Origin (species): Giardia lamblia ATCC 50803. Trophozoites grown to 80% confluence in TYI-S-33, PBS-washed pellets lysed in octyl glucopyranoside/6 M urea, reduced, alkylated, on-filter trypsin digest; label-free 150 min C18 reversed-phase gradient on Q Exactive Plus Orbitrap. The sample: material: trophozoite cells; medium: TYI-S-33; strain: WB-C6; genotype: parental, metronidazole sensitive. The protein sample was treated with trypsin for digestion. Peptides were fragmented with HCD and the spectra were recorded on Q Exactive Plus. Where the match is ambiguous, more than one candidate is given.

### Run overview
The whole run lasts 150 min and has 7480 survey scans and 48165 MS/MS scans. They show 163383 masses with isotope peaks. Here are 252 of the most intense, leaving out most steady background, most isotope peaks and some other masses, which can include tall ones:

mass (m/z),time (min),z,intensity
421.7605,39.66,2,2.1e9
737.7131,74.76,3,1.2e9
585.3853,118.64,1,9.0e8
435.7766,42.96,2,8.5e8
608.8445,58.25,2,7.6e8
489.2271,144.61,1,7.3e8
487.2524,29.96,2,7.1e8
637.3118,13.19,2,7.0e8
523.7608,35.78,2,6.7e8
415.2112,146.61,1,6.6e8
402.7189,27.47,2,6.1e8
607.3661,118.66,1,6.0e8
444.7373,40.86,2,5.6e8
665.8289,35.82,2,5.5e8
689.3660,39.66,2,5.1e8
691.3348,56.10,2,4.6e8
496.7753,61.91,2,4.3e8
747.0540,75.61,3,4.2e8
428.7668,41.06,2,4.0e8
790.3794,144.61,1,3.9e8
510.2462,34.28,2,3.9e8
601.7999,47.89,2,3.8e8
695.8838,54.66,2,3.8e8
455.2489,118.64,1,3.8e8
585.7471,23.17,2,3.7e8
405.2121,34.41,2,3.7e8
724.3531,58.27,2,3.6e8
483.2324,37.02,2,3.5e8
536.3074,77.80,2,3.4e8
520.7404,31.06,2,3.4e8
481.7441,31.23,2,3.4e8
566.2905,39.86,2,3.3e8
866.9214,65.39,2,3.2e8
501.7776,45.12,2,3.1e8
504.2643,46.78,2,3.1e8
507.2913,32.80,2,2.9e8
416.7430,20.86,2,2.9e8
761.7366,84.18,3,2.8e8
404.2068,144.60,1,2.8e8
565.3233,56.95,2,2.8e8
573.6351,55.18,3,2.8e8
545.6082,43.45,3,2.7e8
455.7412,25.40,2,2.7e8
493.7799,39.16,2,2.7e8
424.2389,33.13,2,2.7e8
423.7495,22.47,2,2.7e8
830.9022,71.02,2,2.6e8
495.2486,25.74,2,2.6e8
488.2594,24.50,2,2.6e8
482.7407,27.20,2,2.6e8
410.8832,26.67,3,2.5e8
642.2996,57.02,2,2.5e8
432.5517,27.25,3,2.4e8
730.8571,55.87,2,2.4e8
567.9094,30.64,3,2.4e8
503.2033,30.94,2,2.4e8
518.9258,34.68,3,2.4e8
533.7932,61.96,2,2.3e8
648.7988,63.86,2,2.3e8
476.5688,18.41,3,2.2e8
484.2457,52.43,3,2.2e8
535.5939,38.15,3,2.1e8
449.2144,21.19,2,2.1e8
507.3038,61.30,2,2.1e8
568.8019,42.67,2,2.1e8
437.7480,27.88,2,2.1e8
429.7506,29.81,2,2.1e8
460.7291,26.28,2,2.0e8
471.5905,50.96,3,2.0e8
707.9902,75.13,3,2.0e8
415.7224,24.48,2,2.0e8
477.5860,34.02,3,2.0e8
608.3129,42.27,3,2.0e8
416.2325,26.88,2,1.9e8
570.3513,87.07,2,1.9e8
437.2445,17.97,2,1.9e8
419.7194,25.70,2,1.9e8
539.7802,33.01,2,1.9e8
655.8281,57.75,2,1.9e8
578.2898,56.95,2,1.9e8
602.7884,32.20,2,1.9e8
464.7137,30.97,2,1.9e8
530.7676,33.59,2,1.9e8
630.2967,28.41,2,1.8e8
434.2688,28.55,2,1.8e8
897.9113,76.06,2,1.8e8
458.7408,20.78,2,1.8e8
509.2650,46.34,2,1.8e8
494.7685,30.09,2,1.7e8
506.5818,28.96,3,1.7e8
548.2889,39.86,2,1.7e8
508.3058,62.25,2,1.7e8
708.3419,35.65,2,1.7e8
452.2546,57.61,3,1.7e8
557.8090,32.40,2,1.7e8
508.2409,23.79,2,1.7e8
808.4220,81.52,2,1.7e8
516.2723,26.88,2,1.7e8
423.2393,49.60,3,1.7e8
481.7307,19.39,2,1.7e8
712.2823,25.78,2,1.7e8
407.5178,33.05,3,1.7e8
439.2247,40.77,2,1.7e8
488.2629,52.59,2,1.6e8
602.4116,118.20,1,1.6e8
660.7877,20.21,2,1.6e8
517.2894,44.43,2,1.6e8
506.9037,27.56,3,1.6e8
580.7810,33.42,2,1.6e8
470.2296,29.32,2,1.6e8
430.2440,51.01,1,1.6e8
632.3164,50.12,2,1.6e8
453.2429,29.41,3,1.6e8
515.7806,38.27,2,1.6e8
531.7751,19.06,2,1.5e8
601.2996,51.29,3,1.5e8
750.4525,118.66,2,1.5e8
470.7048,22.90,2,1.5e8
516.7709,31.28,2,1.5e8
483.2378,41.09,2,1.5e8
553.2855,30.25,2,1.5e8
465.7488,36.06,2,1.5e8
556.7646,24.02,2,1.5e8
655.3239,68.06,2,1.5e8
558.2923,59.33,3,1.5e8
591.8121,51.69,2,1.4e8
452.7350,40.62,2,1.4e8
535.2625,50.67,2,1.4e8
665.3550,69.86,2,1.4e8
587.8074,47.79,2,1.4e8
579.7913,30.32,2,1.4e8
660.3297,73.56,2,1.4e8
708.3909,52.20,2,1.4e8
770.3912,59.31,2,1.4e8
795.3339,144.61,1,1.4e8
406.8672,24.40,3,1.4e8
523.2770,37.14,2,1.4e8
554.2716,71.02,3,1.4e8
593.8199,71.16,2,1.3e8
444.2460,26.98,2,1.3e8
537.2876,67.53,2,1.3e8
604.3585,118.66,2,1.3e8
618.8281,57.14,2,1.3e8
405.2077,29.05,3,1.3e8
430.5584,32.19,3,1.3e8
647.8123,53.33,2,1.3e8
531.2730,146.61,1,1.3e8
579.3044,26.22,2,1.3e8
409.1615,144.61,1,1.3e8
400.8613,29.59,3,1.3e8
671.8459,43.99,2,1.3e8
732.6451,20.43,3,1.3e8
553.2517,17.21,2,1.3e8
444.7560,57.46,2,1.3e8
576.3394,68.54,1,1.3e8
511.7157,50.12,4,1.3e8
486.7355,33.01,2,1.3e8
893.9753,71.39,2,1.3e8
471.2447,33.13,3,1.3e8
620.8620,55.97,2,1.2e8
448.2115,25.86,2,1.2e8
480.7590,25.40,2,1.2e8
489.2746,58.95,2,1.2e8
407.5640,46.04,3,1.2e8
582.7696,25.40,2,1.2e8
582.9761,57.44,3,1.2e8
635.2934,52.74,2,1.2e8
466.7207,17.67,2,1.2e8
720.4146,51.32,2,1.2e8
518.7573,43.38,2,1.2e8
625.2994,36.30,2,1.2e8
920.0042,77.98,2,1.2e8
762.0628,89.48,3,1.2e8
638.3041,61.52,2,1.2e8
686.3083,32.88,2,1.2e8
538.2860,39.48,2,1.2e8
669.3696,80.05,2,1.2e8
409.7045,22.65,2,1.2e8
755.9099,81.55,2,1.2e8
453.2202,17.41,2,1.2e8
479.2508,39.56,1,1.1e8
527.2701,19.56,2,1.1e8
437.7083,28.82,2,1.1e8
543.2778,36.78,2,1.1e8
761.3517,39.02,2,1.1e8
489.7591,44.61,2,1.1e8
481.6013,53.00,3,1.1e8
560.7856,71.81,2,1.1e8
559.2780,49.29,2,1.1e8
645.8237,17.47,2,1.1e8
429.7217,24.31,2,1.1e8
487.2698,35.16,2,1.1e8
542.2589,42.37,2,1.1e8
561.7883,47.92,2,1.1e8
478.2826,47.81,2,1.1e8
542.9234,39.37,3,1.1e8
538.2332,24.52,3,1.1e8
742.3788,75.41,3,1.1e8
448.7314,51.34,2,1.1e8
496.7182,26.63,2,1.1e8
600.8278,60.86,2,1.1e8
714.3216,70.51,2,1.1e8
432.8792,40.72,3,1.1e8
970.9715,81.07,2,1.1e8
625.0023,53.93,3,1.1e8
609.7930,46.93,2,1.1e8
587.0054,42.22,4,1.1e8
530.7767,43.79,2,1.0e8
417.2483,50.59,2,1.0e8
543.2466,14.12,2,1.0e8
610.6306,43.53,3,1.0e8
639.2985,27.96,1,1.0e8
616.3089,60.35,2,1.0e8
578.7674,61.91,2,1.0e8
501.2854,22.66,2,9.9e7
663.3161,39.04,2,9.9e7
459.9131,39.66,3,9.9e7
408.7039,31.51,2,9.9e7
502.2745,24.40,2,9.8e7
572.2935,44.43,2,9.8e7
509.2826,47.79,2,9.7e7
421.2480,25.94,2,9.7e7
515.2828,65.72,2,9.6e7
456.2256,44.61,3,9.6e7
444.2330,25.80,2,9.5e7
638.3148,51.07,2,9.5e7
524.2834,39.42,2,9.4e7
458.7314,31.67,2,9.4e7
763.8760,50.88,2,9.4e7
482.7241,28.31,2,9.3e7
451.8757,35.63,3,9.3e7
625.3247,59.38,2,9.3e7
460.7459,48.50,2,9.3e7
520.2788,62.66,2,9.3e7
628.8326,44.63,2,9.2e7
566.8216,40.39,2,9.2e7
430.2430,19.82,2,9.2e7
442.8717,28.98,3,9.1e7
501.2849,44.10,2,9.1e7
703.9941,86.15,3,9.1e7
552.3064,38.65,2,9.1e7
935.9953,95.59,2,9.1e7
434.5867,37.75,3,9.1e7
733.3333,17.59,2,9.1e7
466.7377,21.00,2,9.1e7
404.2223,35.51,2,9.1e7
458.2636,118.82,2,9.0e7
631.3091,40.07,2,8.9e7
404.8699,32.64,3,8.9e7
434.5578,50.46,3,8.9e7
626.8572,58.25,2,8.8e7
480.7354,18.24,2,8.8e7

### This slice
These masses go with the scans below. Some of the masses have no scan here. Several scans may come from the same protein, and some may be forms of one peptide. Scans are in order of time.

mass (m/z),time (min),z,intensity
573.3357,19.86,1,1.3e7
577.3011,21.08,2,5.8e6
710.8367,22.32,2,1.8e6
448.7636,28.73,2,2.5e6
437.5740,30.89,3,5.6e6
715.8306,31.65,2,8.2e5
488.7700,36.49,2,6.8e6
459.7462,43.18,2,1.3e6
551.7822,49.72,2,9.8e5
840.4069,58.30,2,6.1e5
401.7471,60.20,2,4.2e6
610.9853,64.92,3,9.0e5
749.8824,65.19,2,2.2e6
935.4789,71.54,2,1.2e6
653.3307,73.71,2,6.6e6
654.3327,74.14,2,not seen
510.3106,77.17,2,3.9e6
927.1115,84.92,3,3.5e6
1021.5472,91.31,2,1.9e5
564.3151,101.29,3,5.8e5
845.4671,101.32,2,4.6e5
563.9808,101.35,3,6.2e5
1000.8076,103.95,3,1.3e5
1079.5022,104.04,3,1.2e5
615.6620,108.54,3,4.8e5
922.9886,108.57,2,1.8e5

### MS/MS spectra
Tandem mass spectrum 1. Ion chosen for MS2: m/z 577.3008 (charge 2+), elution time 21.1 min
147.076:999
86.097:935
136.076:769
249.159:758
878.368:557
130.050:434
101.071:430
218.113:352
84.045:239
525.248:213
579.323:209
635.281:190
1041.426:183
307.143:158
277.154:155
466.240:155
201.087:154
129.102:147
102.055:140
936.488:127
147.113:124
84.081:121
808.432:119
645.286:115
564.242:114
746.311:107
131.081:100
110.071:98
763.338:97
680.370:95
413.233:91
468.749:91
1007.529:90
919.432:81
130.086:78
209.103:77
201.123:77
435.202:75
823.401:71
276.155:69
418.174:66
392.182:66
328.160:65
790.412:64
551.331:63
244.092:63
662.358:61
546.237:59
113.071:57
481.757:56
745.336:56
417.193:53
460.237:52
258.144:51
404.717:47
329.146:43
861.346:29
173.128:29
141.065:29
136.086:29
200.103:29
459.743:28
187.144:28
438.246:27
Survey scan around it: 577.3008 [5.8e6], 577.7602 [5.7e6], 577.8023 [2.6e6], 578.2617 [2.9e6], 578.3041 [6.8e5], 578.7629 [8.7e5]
Peptide call: LSQHITQQAQ
How sure: 99%
Protein: SUN domain protein (GL50803_0061270, A0A644F037)
Peak annotations:
147.08: y1
218.11: y2
201.12: b2
466.24: b4
579.32: b5
680.37: b6
808.43: b7
404.72: b7 2+
936.49: b8
468.75: b8 2+
1007.53: b9
130.05: y1-NH3
200.10: y2-H2O
201.09: y2-NH3
328.16: y3-H2O
329.15: y3-NH3
662.36: b6-H2O
790.41: b7-H2O
459.74: b8-H2O 2+
460.24: b8-NH3 2+
173.13: a2
438.25: a4
551.33: a5
84.05: Q-NH3 immonium
86.10: L/I immonium
101.07: Q immonium
110.07: H immonium

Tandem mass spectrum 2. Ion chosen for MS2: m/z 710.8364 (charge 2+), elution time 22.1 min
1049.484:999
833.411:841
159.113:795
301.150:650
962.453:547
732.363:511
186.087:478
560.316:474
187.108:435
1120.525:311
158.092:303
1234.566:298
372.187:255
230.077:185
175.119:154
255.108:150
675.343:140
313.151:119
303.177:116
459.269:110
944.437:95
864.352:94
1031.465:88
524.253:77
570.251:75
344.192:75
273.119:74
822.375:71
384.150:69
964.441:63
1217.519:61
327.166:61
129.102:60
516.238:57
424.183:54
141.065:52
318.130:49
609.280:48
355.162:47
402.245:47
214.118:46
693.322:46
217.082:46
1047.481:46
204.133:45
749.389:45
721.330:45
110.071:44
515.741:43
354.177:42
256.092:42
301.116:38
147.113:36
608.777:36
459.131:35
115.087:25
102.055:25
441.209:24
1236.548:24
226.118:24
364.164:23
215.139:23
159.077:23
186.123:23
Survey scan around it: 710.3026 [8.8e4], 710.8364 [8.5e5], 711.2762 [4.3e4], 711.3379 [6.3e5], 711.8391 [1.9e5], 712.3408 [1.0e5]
Peptide call: SVNASETGDTGVQR
How sure: 99%
Protein: 26S protease regulatory subunit 7 (GL50803_0086683, A8BEY6)
Peak annotations:
175.12: y1
303.18: y2
402.25: y3
459.27: y4
560.32: y5
675.34: y6
732.36: y7
833.41: y8
962.45: y9
1049.48: y10
1120.53: y11
1234.57: y12
187.11: b2
301.15: b3
372.19: b4
158.09: y1-NH3
944.44: y9-H2O
1031.47: y10-H2O
516.24: y10-H2O 2+
608.78: y12-H2O 2+
354.18: b4-H2O
355.16: b4-NH3
441.21: b5-H2O
570.25: b6-H2O
159.11: a2
344.19: a4
141.07: internal-AS-H2O
159.08: internal-AS
186.09: internal-NA
186.12: internal-VN-CO
214.12: internal-VN
217.08: internal-SE
255.11: internal-NAS-H2O
273.12: internal-NAS
318.13: internal-SET
102.06: E immonium
609.28: y12-H2O 2+ M+1

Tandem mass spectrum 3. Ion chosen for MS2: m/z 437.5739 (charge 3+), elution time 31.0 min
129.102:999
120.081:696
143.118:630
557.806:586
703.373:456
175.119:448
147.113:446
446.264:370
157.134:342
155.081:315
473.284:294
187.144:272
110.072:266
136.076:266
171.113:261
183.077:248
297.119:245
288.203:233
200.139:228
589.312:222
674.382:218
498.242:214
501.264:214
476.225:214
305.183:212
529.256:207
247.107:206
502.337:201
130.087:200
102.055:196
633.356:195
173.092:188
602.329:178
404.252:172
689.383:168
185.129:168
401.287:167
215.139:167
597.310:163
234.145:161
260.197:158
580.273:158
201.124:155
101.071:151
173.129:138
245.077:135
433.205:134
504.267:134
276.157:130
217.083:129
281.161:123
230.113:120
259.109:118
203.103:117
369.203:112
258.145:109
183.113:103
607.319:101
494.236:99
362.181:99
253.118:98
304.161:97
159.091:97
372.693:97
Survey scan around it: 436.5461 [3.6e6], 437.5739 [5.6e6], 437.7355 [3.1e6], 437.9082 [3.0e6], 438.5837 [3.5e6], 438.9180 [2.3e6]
Peptide call: EIHNIATQVASK
How sure: 99%
Protein: SUN domain protein (GL50803_0061270, A0A644F037)
Peak annotations:
147.11: y1
234.15: y2
305.18: y3
404.25: y4
633.36: y6
494.24: b4
607.32: b5
304.16: b5 2+
129.10: y1-H2O
130.09: y1-NH3
258.15: y5-NH3 2+
362.18: b3-H2O
476.23: b4-H2O
589.31: b5-H2O
102.06: a1
215.14: a2
101.07: Q immonium
110.07: H immonium

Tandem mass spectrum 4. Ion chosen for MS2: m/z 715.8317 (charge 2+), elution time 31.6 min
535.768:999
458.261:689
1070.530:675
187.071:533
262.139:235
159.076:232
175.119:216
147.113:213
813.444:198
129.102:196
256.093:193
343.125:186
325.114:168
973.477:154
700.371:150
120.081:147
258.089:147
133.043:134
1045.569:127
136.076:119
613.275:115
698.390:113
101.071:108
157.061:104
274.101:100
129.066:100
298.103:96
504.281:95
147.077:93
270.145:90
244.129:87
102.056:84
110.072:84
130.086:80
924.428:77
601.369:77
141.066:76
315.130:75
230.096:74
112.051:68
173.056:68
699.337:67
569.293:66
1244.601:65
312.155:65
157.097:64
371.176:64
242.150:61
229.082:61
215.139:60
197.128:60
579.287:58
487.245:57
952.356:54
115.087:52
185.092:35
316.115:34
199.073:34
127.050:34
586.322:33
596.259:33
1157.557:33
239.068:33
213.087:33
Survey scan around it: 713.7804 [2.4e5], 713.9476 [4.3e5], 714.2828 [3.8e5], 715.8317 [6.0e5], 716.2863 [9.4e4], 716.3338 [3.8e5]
Peptide call: GESSPC[+57.0215]LNQPVDK
How sure: 99%
Protein: ABC transporter family protein (GL50803_0016592, A8B361)
Peak annotations:
147.11: y1
262.14: y2
458.26: y4
586.32: y5
700.37: y6
813.44: y7
973.48: y8
487.25: y8 2+
1070.53: y9
535.77: y9 2+
1157.56: y10
579.29: y10 2+
1244.60: y11
187.07: b2
274.10: b3
129.10: y1-H2O
130.09: y1-NH3
244.13: y2-H2O
569.29: y5-NH3
256.09: b3-H2O
343.13: b4-H2O
159.08: a2
157.10: internal-SP-CO
185.09: internal-SP
197.13: internal-PV
230.10: internal-PC[+57.0215]-CO
258.09: internal-PC[+57.0215]
312.16: internal-PVD
371.18: internal-PC[+57.0215]L
613.28: internal-PC[+57.0215]LNQ
101.07: Q immonium
102.06: E immonium
133.04: C(cam) immonium

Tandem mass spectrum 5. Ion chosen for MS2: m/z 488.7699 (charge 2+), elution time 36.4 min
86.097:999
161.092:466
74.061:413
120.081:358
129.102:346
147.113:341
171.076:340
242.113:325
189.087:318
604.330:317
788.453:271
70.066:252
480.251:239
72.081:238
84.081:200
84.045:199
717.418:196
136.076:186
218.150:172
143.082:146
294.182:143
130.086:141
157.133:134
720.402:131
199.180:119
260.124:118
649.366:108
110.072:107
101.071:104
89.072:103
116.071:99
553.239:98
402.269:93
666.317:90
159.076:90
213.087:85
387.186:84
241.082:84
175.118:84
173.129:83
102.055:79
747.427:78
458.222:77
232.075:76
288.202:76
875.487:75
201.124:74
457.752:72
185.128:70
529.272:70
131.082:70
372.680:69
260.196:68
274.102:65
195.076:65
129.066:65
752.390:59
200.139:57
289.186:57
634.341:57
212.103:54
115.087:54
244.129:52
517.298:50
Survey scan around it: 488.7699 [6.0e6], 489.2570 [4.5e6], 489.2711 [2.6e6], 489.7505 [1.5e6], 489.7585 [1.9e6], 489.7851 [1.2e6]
Peptide call: TSALSDAIAK
How sure: 99%
Protein: SUN domain protein (GL50803_0061270, A0A644F037)
Peak annotations:
147.11: y1
218.15: y2
402.27: y4
517.30: y5
604.33: y6
717.42: y7
788.45: y8
875.49: y9
189.09: b2
260.12: b3
129.10: y1-H2O
130.09: y1-NH3
200.14: y2-H2O
201.12: y2-NH3
171.08: b2-H2O
242.11: b3-H2O
74.06: a1
161.09: a2
480.25: parent-NH3 2+
131.08: internal-SA-CO
157.13: internal-AL-CO
159.08: internal-SA
185.13: internal-AL
274.10: internal-SDA
387.19: internal-ALSD
84.08: K-NH3 immonium
86.10: L/I immonium

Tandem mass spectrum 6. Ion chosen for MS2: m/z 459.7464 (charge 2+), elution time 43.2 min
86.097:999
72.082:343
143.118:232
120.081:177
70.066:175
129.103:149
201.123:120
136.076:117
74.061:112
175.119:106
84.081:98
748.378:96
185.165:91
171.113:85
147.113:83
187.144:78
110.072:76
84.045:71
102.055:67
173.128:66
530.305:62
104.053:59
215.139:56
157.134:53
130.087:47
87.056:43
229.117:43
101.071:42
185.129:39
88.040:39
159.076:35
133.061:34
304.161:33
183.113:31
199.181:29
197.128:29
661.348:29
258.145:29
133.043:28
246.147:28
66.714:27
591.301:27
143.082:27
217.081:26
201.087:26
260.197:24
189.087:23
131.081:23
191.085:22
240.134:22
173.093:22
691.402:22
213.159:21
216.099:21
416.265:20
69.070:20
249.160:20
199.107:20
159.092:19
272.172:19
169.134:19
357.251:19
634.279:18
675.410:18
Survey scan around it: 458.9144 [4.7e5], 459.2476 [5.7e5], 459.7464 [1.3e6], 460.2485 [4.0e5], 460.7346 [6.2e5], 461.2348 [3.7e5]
Peptide call: GLSMNLQR
How sure: 98%
Protein: purine-nucleoside phosphorylase (GL50803_0091348, A0A644FBQ4)
Peak annotations:
175.12: y1
416.27: y3
530.31: y4
661.35: y5
748.38: y6
171.11: b2
258.15: b3
240.13: b3-H2O
143.12: a2
84.05: Q-NH3 immonium
86.10: L/I immonium
87.06: N immonium
101.07: Q immonium
104.05: M immonium

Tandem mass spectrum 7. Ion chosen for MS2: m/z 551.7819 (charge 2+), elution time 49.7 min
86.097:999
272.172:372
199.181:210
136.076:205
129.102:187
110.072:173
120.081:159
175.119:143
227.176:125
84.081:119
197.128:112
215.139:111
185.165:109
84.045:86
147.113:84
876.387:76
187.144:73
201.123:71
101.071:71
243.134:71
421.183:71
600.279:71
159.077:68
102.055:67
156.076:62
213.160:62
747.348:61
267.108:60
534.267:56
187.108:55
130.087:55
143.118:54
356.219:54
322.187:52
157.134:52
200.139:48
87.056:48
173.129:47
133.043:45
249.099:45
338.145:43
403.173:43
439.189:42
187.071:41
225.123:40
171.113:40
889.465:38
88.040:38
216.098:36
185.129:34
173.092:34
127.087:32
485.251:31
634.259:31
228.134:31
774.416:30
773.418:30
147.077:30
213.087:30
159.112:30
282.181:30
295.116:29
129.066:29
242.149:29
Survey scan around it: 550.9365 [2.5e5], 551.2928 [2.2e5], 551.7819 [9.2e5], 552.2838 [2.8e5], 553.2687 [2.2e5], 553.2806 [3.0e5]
Peptide call: LLEIC[+57.0215]SDPR
How sure: 98%
Protein: purine-nucleoside phosphorylase (GL50803_0091348, A0A644FBQ4)
Peak annotations:
175.12: y1
272.17: y2
634.26: y5
747.35: y6
876.39: y7
227.18: b2
356.22: b3
199.18: a2
84.05: E-H2O immonium
86.10: L/I immonium
88.04: D immonium
102.06: E immonium
133.04: C(cam) immonium

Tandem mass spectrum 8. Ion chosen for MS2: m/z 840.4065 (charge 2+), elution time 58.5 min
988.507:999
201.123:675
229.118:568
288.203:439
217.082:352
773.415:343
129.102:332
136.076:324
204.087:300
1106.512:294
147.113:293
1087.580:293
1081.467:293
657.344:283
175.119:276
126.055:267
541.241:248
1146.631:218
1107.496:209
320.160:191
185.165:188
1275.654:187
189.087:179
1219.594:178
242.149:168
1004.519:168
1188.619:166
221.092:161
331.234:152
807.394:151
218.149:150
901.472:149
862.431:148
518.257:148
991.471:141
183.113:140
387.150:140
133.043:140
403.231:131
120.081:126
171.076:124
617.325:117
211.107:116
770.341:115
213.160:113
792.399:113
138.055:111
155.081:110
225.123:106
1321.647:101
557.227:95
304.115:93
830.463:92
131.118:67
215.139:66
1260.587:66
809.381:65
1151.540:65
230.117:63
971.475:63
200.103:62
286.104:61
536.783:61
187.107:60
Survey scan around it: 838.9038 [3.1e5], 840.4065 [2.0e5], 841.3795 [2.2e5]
Peptide call: SESTSTVSQGVVDDLR
How sure: 99%
Protein: SUN domain protein (GL50803_0061270, A0A644F037)
Peak annotations:
175.12: y1
288.20: y2
403.23: y3
518.26: y4
617.33: y5
773.42: y7
901.47: y8
988.51: y9
1087.58: y10
1188.62: y11
1275.65: y12
217.08: b2
304.12: b3
971.48: y9-NH3
286.10: b3-H2O
387.15: b4-H2O
189.09: a2

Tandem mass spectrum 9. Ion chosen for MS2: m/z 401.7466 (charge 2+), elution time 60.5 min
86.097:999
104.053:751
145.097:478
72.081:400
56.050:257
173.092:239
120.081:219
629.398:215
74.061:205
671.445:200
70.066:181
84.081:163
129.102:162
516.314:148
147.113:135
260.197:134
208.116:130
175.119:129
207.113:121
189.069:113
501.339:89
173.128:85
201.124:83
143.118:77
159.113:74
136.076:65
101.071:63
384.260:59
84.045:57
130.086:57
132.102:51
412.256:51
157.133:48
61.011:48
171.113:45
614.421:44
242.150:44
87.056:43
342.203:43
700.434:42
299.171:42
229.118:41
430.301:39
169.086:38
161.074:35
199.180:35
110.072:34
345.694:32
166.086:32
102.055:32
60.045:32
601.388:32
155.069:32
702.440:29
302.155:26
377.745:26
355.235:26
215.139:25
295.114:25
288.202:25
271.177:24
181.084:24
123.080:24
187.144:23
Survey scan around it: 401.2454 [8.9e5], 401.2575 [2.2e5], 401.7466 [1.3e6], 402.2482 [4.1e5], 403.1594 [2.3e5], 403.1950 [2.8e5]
Peptide call: MGLAGIIK
How sure: 99%
Protein: SUN domain protein (GL50803_0061270, A0A644F037)
Peak annotations:
147.11: y1
260.20: y2
430.30: y4
501.34: y5
614.42: y6
671.45: y7
189.07: b2
302.16: b3
129.10: y1-H2O
130.09: y1-NH3
161.07: a2
242.15: internal-GLA
299.17: internal-GLAG
355.24: internal-LAGI
84.08: K-NH3 immonium
86.10: L/I immonium
104.05: M immonium

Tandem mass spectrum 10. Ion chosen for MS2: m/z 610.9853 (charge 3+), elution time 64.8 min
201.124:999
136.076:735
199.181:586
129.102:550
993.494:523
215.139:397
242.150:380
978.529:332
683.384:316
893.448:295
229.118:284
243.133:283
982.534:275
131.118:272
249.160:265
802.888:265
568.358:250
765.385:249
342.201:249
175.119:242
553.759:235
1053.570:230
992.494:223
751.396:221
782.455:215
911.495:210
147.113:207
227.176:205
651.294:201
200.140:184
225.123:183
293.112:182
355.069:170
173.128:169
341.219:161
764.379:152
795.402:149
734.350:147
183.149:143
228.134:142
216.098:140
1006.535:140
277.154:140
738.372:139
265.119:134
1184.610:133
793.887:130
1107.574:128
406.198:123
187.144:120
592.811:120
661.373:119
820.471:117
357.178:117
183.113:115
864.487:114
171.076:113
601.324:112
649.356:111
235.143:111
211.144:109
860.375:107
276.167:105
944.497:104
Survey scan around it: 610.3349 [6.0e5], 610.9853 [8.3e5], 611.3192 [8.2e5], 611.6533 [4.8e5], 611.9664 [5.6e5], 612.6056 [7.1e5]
Peptide call: LQEYLMAAEVDARPPK
How sure: 99%
Protein: SUN domain protein (GL50803_0061270, A0A644F037)
Peak annotations:
147.11: y1
341.22: y3
249.16: y4 2+
568.36: y5
683.38: y6
782.46: y7
911.50: y8
982.53: y9
1053.57: y10
1184.61: y11
592.81: y11 2+
649.36: y12 2+
795.40: y14 2+
242.15: b2
129.10: y1-H2O
276.17: y5-NH3 2+
225.12: b2-NH3
406.20: internal-EYL
136.08: Y immonium

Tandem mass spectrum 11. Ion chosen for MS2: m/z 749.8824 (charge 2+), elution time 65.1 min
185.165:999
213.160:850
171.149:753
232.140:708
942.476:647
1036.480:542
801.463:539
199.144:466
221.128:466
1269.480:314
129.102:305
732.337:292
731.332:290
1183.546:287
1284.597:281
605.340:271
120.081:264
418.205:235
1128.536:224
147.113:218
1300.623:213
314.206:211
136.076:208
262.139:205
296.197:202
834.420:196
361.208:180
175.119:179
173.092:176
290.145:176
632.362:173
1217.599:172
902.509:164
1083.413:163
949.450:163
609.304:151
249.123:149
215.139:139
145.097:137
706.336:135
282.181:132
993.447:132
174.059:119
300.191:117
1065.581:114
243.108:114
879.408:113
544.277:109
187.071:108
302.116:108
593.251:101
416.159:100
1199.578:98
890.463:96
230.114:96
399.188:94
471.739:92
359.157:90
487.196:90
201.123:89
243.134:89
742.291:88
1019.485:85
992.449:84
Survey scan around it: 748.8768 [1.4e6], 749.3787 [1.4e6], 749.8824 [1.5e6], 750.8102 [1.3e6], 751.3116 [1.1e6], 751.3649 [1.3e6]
Peptide call: VVTAGEPGMLYAYK
How sure: 90%
Protein: SUN domain protein (GL50803_0061270, A0A644F037)
Peak annotations:
147.11: y1
544.28: y4
942.48: y8
471.74: y8 2+
1128.54: y10
1199.58: y11
1300.62: y12
199.14: b2
300.19: b3
129.10: y1-H2O
282.18: b3-H2O
171.15: a2
230.11: internal-TAG
359.16: internal-TAGE
136.08: Y immonium

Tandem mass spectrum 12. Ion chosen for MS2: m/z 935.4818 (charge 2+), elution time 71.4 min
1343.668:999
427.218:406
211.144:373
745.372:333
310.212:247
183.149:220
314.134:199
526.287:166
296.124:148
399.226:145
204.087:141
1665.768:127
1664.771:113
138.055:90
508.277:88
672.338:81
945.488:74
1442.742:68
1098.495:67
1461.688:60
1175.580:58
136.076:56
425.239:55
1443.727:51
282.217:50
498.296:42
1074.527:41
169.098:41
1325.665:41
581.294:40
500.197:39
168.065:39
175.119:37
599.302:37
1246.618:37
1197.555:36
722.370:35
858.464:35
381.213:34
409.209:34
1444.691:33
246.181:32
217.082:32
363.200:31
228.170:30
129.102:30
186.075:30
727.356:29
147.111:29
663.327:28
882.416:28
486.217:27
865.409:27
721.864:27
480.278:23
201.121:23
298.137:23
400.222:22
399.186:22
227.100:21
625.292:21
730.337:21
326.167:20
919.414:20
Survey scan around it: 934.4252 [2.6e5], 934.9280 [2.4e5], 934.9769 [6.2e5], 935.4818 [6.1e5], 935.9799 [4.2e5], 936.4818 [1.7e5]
Peptide call: DTPIVPATESLPSAEDVK selected as M+1
How sure: 99%
Protein: purine-nucleoside phosphorylase (GL50803_0091348, A0A644FBQ4)
Peak annotations:
147.11: y1
246.18: y2
745.37: y7
858.46: y8
945.49: y9
1074.53: y10
1175.58: y11
1246.62: y12
1343.67: y13
672.34: y13 2+
1442.74: y14
217.08: b2
314.13: b3
427.22: b4
526.29: b5
129.10: y1-H2O
228.17: y2-H2O
727.36: y7-H2O
1325.67: y13-H2O
663.33: y13-H2O 2+
296.12: b3-H2O
409.21: b4-H2O
508.28: b5-H2O
399.23: a4
498.30: a5
169.10: internal-PA
183.15: internal-PI-CO
201.12: internal-SL
211.14: internal-PI
310.21: internal-PIV
399.19: internal-PATE
486.22: internal-PATES
500.20: internal-PSAED
599.30: internal-PATESL

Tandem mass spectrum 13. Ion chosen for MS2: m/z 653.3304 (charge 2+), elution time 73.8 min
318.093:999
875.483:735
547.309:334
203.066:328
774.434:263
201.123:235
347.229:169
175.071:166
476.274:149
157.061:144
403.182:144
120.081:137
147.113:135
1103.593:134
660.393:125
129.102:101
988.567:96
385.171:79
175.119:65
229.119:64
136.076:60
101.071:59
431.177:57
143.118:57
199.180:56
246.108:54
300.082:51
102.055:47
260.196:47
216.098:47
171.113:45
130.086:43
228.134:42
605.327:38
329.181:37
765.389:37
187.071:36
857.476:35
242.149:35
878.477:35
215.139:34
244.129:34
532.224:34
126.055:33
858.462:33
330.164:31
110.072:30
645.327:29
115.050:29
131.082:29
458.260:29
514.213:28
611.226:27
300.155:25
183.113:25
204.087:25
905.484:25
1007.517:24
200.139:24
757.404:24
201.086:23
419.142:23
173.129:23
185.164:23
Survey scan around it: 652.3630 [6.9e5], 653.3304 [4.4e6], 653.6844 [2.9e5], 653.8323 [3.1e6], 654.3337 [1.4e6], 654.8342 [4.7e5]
Peptide call: SDDITNIAESLK
How sure: 99%
Protein: SUN domain protein (GL50803_0061270, A0A644F037)
Peak annotations:
147.11: y1
260.20: y2
347.23: y3
476.27: y4
547.31: y5
660.39: y6
774.43: y7
875.48: y8
988.57: y9
1103.59: y10
203.07: b2
318.09: b3
431.18: b4
532.22: b5
129.10: y1-H2O
130.09: y1-NH3
458.26: y4-H2O
757.40: y7-NH3
857.48: y8-H2O
858.46: y8-NH3
300.08: b3-H2O
514.21: b5-H2O
175.07: a2
403.18: a4
173.13: internal-SL-CO
183.11: internal-SL-H2O
200.14: internal-NI-CO
201.09: internal-AE
201.12: internal-SL
215.14: internal-IT
216.10: internal-TN
228.13: internal-NI
229.12: internal-DI
329.18: internal-ITN
330.16: internal-DIT
102.06: E immonium

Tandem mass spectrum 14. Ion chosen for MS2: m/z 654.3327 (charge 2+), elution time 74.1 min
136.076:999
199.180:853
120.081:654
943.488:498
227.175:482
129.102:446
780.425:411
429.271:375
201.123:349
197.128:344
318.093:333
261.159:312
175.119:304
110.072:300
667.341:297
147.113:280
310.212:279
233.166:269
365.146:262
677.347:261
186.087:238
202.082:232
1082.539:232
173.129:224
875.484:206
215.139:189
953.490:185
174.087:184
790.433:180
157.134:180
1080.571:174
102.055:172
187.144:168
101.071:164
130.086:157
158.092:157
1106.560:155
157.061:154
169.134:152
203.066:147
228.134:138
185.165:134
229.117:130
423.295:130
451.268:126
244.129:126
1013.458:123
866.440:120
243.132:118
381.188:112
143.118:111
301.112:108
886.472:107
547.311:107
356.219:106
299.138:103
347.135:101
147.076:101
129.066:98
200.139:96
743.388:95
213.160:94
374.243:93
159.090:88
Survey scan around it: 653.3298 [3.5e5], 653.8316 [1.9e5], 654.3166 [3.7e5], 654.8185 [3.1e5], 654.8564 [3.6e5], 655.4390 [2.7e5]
Peptide call: SDDITNIAESLK selected as M+2
How sure: 75%
Protein: SUN domain protein (GL50803_0061270, A0A644F037), if the peptide is right
Peak annotations:
147.11: y1
547.31: y5
875.48: y8
203.07: b2
318.09: b3
129.10: y1-H2O
130.09: y1-NH3
102.06: E immonium

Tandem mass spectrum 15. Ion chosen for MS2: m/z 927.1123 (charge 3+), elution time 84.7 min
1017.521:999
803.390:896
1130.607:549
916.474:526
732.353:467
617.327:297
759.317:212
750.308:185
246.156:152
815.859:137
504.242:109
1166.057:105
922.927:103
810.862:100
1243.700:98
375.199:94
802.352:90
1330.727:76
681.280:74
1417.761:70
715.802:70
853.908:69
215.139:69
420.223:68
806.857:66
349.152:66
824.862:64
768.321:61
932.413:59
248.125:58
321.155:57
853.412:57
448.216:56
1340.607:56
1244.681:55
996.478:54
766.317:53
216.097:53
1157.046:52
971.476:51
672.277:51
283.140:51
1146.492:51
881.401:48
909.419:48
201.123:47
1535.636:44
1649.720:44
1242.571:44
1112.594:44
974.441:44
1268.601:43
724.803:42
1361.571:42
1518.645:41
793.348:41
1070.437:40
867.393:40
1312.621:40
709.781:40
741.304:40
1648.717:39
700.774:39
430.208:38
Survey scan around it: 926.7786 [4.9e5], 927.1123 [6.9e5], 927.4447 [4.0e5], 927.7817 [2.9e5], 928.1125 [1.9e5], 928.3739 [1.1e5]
Peptide call: VGSGFGSTGSHGDSQSSLLTLADLEEAR selected as M+1
How sure: 99%
Protein: SUN domain protein (GL50803_0061270, A0A644F037)
Peak annotations:
246.16: y2
375.20: y3
504.24: y4
617.33: y5
732.35: y6
803.39: y7
916.47: y8
1017.52: y9
1130.61: y10
1243.70: y11
1330.73: y12
1417.76: y13
971.48: y18 2+
1166.06: y23 2+
448.22: b5
974.44: b11
1146.49: b13
1361.57: b15
681.28: b15 2+
724.80: b16 2+
1535.64: b17
768.32: b17 2+
1648.72: b18
824.86: b18 2+
881.40: b19 2+
1112.59: y10-H2O
1157.05: y23-H2O 2+
283.14: b4-H2O
430.21: b5-H2O
672.28: b15-H2O 2+
715.80: b16-H2O 2+
759.32: b17-H2O 2+
815.86: b18-H2O 2+
922.93: b20-H2O 2+
420.22: a5
201.12: internal-SL
215.14: internal-LT
216.10: internal-SQ
349.15: internal-GSGF
1649.72: b18 M+1

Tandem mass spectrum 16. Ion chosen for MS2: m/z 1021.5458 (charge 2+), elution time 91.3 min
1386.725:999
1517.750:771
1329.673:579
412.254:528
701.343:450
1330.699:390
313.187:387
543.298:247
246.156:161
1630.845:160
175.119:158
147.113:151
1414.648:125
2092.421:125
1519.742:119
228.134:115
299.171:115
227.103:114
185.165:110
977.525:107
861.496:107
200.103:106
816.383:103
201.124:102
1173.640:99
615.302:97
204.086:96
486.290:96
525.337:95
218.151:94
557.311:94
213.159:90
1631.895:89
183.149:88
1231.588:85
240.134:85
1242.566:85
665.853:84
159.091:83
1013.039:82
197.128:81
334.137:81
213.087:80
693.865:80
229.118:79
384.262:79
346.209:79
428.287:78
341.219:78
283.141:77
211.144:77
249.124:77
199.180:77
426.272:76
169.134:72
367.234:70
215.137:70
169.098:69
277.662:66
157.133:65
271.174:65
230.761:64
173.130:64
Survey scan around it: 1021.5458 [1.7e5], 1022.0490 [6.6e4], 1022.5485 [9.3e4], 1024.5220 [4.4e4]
Peptide call: IVAGAIMGPDQQQLFNIAR
How sure: 99%
Protein: purine-nucleoside phosphorylase (GL50803_0091348, A0A644FBQ4)
Peak annotations:
175.12: y1
246.16: y2
861.50: y7
1329.67: y11
1386.73: y12
693.87: y12 2+
1517.75: y13
1630.85: y14
213.16: b2
341.22: b4
412.25: b5
525.34: b6
185.17: a2
384.26: a5
1013.04: parent-NH3 2+
200.10: internal-AGA
213.09: internal-PD
228.13: internal-NI
299.17: internal-NIA
313.19: internal-AGAI

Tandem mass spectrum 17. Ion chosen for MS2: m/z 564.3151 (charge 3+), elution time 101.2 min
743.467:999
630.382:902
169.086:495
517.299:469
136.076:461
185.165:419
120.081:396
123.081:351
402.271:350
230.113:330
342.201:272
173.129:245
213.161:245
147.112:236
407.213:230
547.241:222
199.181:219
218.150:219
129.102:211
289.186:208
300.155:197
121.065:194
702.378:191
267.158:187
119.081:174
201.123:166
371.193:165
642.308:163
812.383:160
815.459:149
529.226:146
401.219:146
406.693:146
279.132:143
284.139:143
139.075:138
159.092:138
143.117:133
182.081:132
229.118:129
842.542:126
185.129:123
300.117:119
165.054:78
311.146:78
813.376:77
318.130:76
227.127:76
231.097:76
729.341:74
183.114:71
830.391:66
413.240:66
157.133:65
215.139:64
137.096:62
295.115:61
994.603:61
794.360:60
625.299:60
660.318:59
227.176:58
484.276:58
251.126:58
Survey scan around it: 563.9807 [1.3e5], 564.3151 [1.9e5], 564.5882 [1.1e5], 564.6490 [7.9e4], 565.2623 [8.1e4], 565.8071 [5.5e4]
Peptide call: TQTESLSTVLIDLAAK selected as M+1
How sure: 99%
Protein: SUN domain protein (GL50803_0061270, A0A644F037)
Peak annotations:
147.11: y1
218.15: y2
289.19: y3
402.27: y4
517.30: y5
630.38: y6
743.47: y7
842.54: y8
230.11: b2
547.24: b5
660.32: b6
129.10: y1-H2O
201.12: y2-NH3
529.23: b5-H2O
642.31: b6-H2O
729.34: b7-H2O
830.39: b8-H2O
300.12: internal-TES-H2O
300.16: internal-DLA
318.13: internal-TES
342.20: internal-LID
371.19: internal-DLAA
413.24: internal-IDLA

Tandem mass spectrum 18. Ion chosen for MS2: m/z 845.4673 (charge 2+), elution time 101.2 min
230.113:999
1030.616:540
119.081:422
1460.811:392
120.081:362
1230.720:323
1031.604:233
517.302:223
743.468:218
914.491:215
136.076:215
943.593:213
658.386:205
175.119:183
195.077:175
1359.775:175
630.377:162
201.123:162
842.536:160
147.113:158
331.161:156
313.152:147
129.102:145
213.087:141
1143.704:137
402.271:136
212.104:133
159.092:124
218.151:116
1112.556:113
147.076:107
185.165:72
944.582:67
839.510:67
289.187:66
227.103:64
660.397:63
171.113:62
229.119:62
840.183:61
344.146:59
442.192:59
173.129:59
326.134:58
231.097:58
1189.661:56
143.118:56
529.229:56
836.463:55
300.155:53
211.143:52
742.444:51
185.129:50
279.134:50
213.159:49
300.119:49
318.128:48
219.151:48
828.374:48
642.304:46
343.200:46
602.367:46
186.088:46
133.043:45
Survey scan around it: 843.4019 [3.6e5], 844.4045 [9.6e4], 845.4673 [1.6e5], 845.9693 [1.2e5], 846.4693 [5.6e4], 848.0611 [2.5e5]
Peptide call: TQTESLSTVLIDLAAK
How sure: 99%
Protein: SUN domain protein (GL50803_0061270, A0A644F037)
Peak annotations:
147.11: y1
218.15: y2
289.19: y3
402.27: y4
517.30: y5
630.38: y6
743.47: y7
842.54: y8
943.59: y9
1030.62: y10
1143.70: y11
1230.72: y12
1359.78: y13
1460.81: y14
230.11: b2
331.16: b3
129.10: y1-H2O
201.12: y2-NH3
212.10: b2-H2O
213.09: b2-NH3
313.15: b3-H2O
442.19: b4-H2O
529.23: b5-H2O
642.30: b6-H2O
836.46: parent-H2O 2+
185.13: internal-LA
185.17: internal-VL-CO
213.16: internal-VL
229.12: internal-ID
231.10: internal-TE
300.12: internal-TES-H2O
300.16: internal-DLA
318.13: internal-TES

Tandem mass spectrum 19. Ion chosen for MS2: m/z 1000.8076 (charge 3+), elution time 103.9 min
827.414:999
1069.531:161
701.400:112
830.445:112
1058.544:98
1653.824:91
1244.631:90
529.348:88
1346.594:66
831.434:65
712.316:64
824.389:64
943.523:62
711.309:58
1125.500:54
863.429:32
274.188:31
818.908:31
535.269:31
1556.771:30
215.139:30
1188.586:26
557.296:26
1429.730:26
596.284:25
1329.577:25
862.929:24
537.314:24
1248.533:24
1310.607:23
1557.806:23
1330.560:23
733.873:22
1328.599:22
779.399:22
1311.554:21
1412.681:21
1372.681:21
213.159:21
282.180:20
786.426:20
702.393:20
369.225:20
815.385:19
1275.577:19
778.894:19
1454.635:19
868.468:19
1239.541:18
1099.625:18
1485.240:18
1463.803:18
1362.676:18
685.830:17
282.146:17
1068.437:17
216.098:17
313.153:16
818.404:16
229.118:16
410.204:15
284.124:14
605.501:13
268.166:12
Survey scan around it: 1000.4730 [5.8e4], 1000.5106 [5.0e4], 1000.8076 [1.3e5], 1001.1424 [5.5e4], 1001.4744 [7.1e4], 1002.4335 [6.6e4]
Peptide call: TNSGLEDLDC[+57.0215]GLAPPSQWDIEGDAAIVR selected as M+1
How sure: 90%
Protein: 26S protease regulatory subunit 7 (GL50803_0086683, A8BEY6)
Peak annotations:
274.19: y2
529.35: y5
701.40: y7
830.45: y8
943.52: y9
1058.54: y10
1244.63: y11
1372.68: y12
1556.77: y14
778.89: y14 2+
1653.82: y15
827.41: y15 2+
862.93: y16 2+
216.10: b2
1275.58: b12
1346.59: b13
818.40: y15-H2O 2+
818.91: y15-NH3 2+
1328.60: b13-H2O
1329.58: b13-NH3
213.16: internal-IV
229.12: internal-DL
282.15: internal-PPS
282.18: internal-LAP
313.15: internal-PSQ
410.20: internal-PPSQ
596.28: internal-PPSQW
711.31: internal-PPSQWD
712.32: internal-PPSQWD M+1
779.40: y14 2+ M+1
863.43: y16 2+ M+1

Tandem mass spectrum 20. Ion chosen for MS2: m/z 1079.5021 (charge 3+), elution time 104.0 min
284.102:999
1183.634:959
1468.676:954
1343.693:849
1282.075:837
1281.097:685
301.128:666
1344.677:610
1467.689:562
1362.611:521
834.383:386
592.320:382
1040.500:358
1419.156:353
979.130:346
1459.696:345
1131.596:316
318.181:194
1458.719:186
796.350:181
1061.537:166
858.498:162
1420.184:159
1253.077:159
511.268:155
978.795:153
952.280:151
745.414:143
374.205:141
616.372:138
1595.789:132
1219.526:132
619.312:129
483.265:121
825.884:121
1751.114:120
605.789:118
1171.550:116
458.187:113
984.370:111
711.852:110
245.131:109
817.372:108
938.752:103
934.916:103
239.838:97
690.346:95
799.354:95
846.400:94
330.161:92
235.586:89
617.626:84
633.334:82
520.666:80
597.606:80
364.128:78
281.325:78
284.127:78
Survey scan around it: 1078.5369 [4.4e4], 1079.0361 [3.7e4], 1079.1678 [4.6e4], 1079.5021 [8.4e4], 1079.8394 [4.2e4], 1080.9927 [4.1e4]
Peptide call: WNPLYGYESC[+57.0215]QLQHDPDC[+57.0215]LLELENLK selected as M+2
How sure: 90%
Protein: purine-nucleoside phosphorylase (GL50803_0091348, A0A644FBQ4)
Peak annotations:
616.37: y5
745.41: y6
858.50: y7
1131.60: y9
1343.69: y11
1458.72: y12
1595.79: y13
1281.10: y21 2+
1362.61: y22 2+
1419.16: y23 2+
1467.69: y24 2+
978.80: y24 3+
301.13: b2
511.27: b4
284.10: b2-NH3
979.13: y24 3+ M+1

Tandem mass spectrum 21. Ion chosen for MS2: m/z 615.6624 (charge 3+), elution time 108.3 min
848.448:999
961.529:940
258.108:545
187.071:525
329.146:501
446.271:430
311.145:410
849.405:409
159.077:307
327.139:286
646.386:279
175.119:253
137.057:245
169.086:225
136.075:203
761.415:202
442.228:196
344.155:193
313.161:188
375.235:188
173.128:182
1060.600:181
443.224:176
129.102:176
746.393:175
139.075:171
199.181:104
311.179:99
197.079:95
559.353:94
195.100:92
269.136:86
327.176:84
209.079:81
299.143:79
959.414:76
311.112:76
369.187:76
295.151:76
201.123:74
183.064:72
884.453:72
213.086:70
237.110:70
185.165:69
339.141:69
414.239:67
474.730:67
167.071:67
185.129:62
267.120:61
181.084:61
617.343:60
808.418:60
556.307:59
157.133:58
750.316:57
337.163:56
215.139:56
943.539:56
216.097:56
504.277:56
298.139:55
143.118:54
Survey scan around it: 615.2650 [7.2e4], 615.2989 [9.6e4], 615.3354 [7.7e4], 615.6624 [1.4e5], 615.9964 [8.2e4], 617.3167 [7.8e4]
Peptide call: DAAAITNQVISDSLASIR
How sure: 99%
Protein: SUN domain protein (GL50803_0061270, A0A644F037)
Peak annotations:
175.12: y1
375.24: y3
446.27: y4
559.35: y5
646.39: y6
761.42: y7
848.45: y8
961.53: y9
1060.60: y10
187.07: b2
258.11: b3
329.15: b4
442.23: b5
884.45: b9
159.08: a2
157.13: internal-AI-CO
173.13: internal-IS-CO
185.13: internal-AI
201.12: internal-IS
215.14: internal-IT
216.10: internal-TN
344.16: internal-TNQ
443.22: internal-TNQV

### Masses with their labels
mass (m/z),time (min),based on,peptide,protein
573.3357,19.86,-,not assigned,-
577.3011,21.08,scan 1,LSQHITQQAQ,SUN domain protein (A0A644F037)
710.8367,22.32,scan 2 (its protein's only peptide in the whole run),SVNASETGDTGVQR,26S protease regulatory subunit 7 (A8BEY6) (rests on one peptide)
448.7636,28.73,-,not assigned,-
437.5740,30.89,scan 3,EIHNIATQVASK,SUN domain protein (A0A644F037)
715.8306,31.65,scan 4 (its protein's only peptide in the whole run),GESSPC[+57.0215]LNQPVDK,ABC transporter family protein (A8B361) (rests on one peptide)
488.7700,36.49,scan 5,TSALSDAIAK,SUN domain protein (A0A644F037)
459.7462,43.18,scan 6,GLSMNLQR,purine-nucleoside phosphorylase (A0A644FBQ4)
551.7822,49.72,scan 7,LLEIC[+57.0215]SDPR,purine-nucleoside phosphorylase (A0A644FBQ4)
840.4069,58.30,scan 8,SESTSTVSQGVVDDLR,SUN domain protein (A0A644F037)
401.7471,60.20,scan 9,MGLAGIIK,SUN domain protein (A0A644F037)
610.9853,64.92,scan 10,LQEYLMAAEVDARPPK,SUN domain protein (A0A644F037)
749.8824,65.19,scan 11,VVTAGEPGMLYAYK,SUN domain protein (A0A644F037)
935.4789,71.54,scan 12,DTPIVPATESLPSAEDVK selected as M+1,purine-nucleoside phosphorylase (A0A644FBQ4)
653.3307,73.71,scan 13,SDDITNIAESLK,SUN domain protein (A0A644F037)
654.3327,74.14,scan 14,SDDITNIAESLK selected as M+2 (uncertain),"SUN domain protein (A0A644F037), if the peptide is right"
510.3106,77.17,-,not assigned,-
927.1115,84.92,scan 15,VGSGFGSTGSHGDSQSSLLTLADLEEAR selected as M+1,SUN domain protein (A0A644F037)
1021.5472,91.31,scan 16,IVAGAIMGPDQQQLFNIAR,purine-nucleoside phosphorylase (A0A644FBQ4)
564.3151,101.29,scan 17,TQTESLSTVLIDLAAK selected as M+1,SUN domain protein (A0A644F037)
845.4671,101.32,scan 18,TQTESLSTVLIDLAAK,SUN domain protein (A0A644F037)
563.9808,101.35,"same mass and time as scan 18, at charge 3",TQTESLSTVLIDLAAK,SUN domain protein (A0A644F037)
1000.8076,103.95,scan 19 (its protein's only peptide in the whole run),TNSGLEDLDC[+57.0215]GLAPPSQWDIEGDAAIVR selected as M+1,26S protease regulatory subunit 7 (A8BEY6) (rests on one peptide)
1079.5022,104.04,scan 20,WNPLYGYESC[+57.0215]QLQHDPDC[+57.0215]LLELENLK selected as M+2,purine-nucleoside phosphorylase (A0A644FBQ4)
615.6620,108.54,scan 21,DAAAITNQVISDSLASIR,SUN domain protein (A0A644F037)
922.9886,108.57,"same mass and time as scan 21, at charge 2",DAAAITNQVISDSLASIR,SUN domain protein (A0A644F037)

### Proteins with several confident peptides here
- Scans 1, 3, 5, 8, 9, 10, 11, 13, 15, 17, 18 and 21: 11 peptides of SUN domain protein (GL50803_0061270, A0A644F037). These scans cover residues 61-76, 218-231, 328-339, 391-400, 505-538, 581-608, 611-620, 650-657, 668-683 and 702-713 of its 846 residues. Scan 14 may belong here too.
- Scans 2 and 19: 2 peptides of 26S protease regulatory subunit 7 (GL50803_0086683, A8BEY6). These scans cover residues 64-91 and 359-372 of its 510 residues.
- Scans 6, 7, 12, 16 and 20: 5 peptides of purine-nucleoside phosphorylase (GL50803_0091348, A0A644FBQ4). These scans cover residues 145-170, 338-355, 526-534, 704-711 and 759-777 of its 785 residues.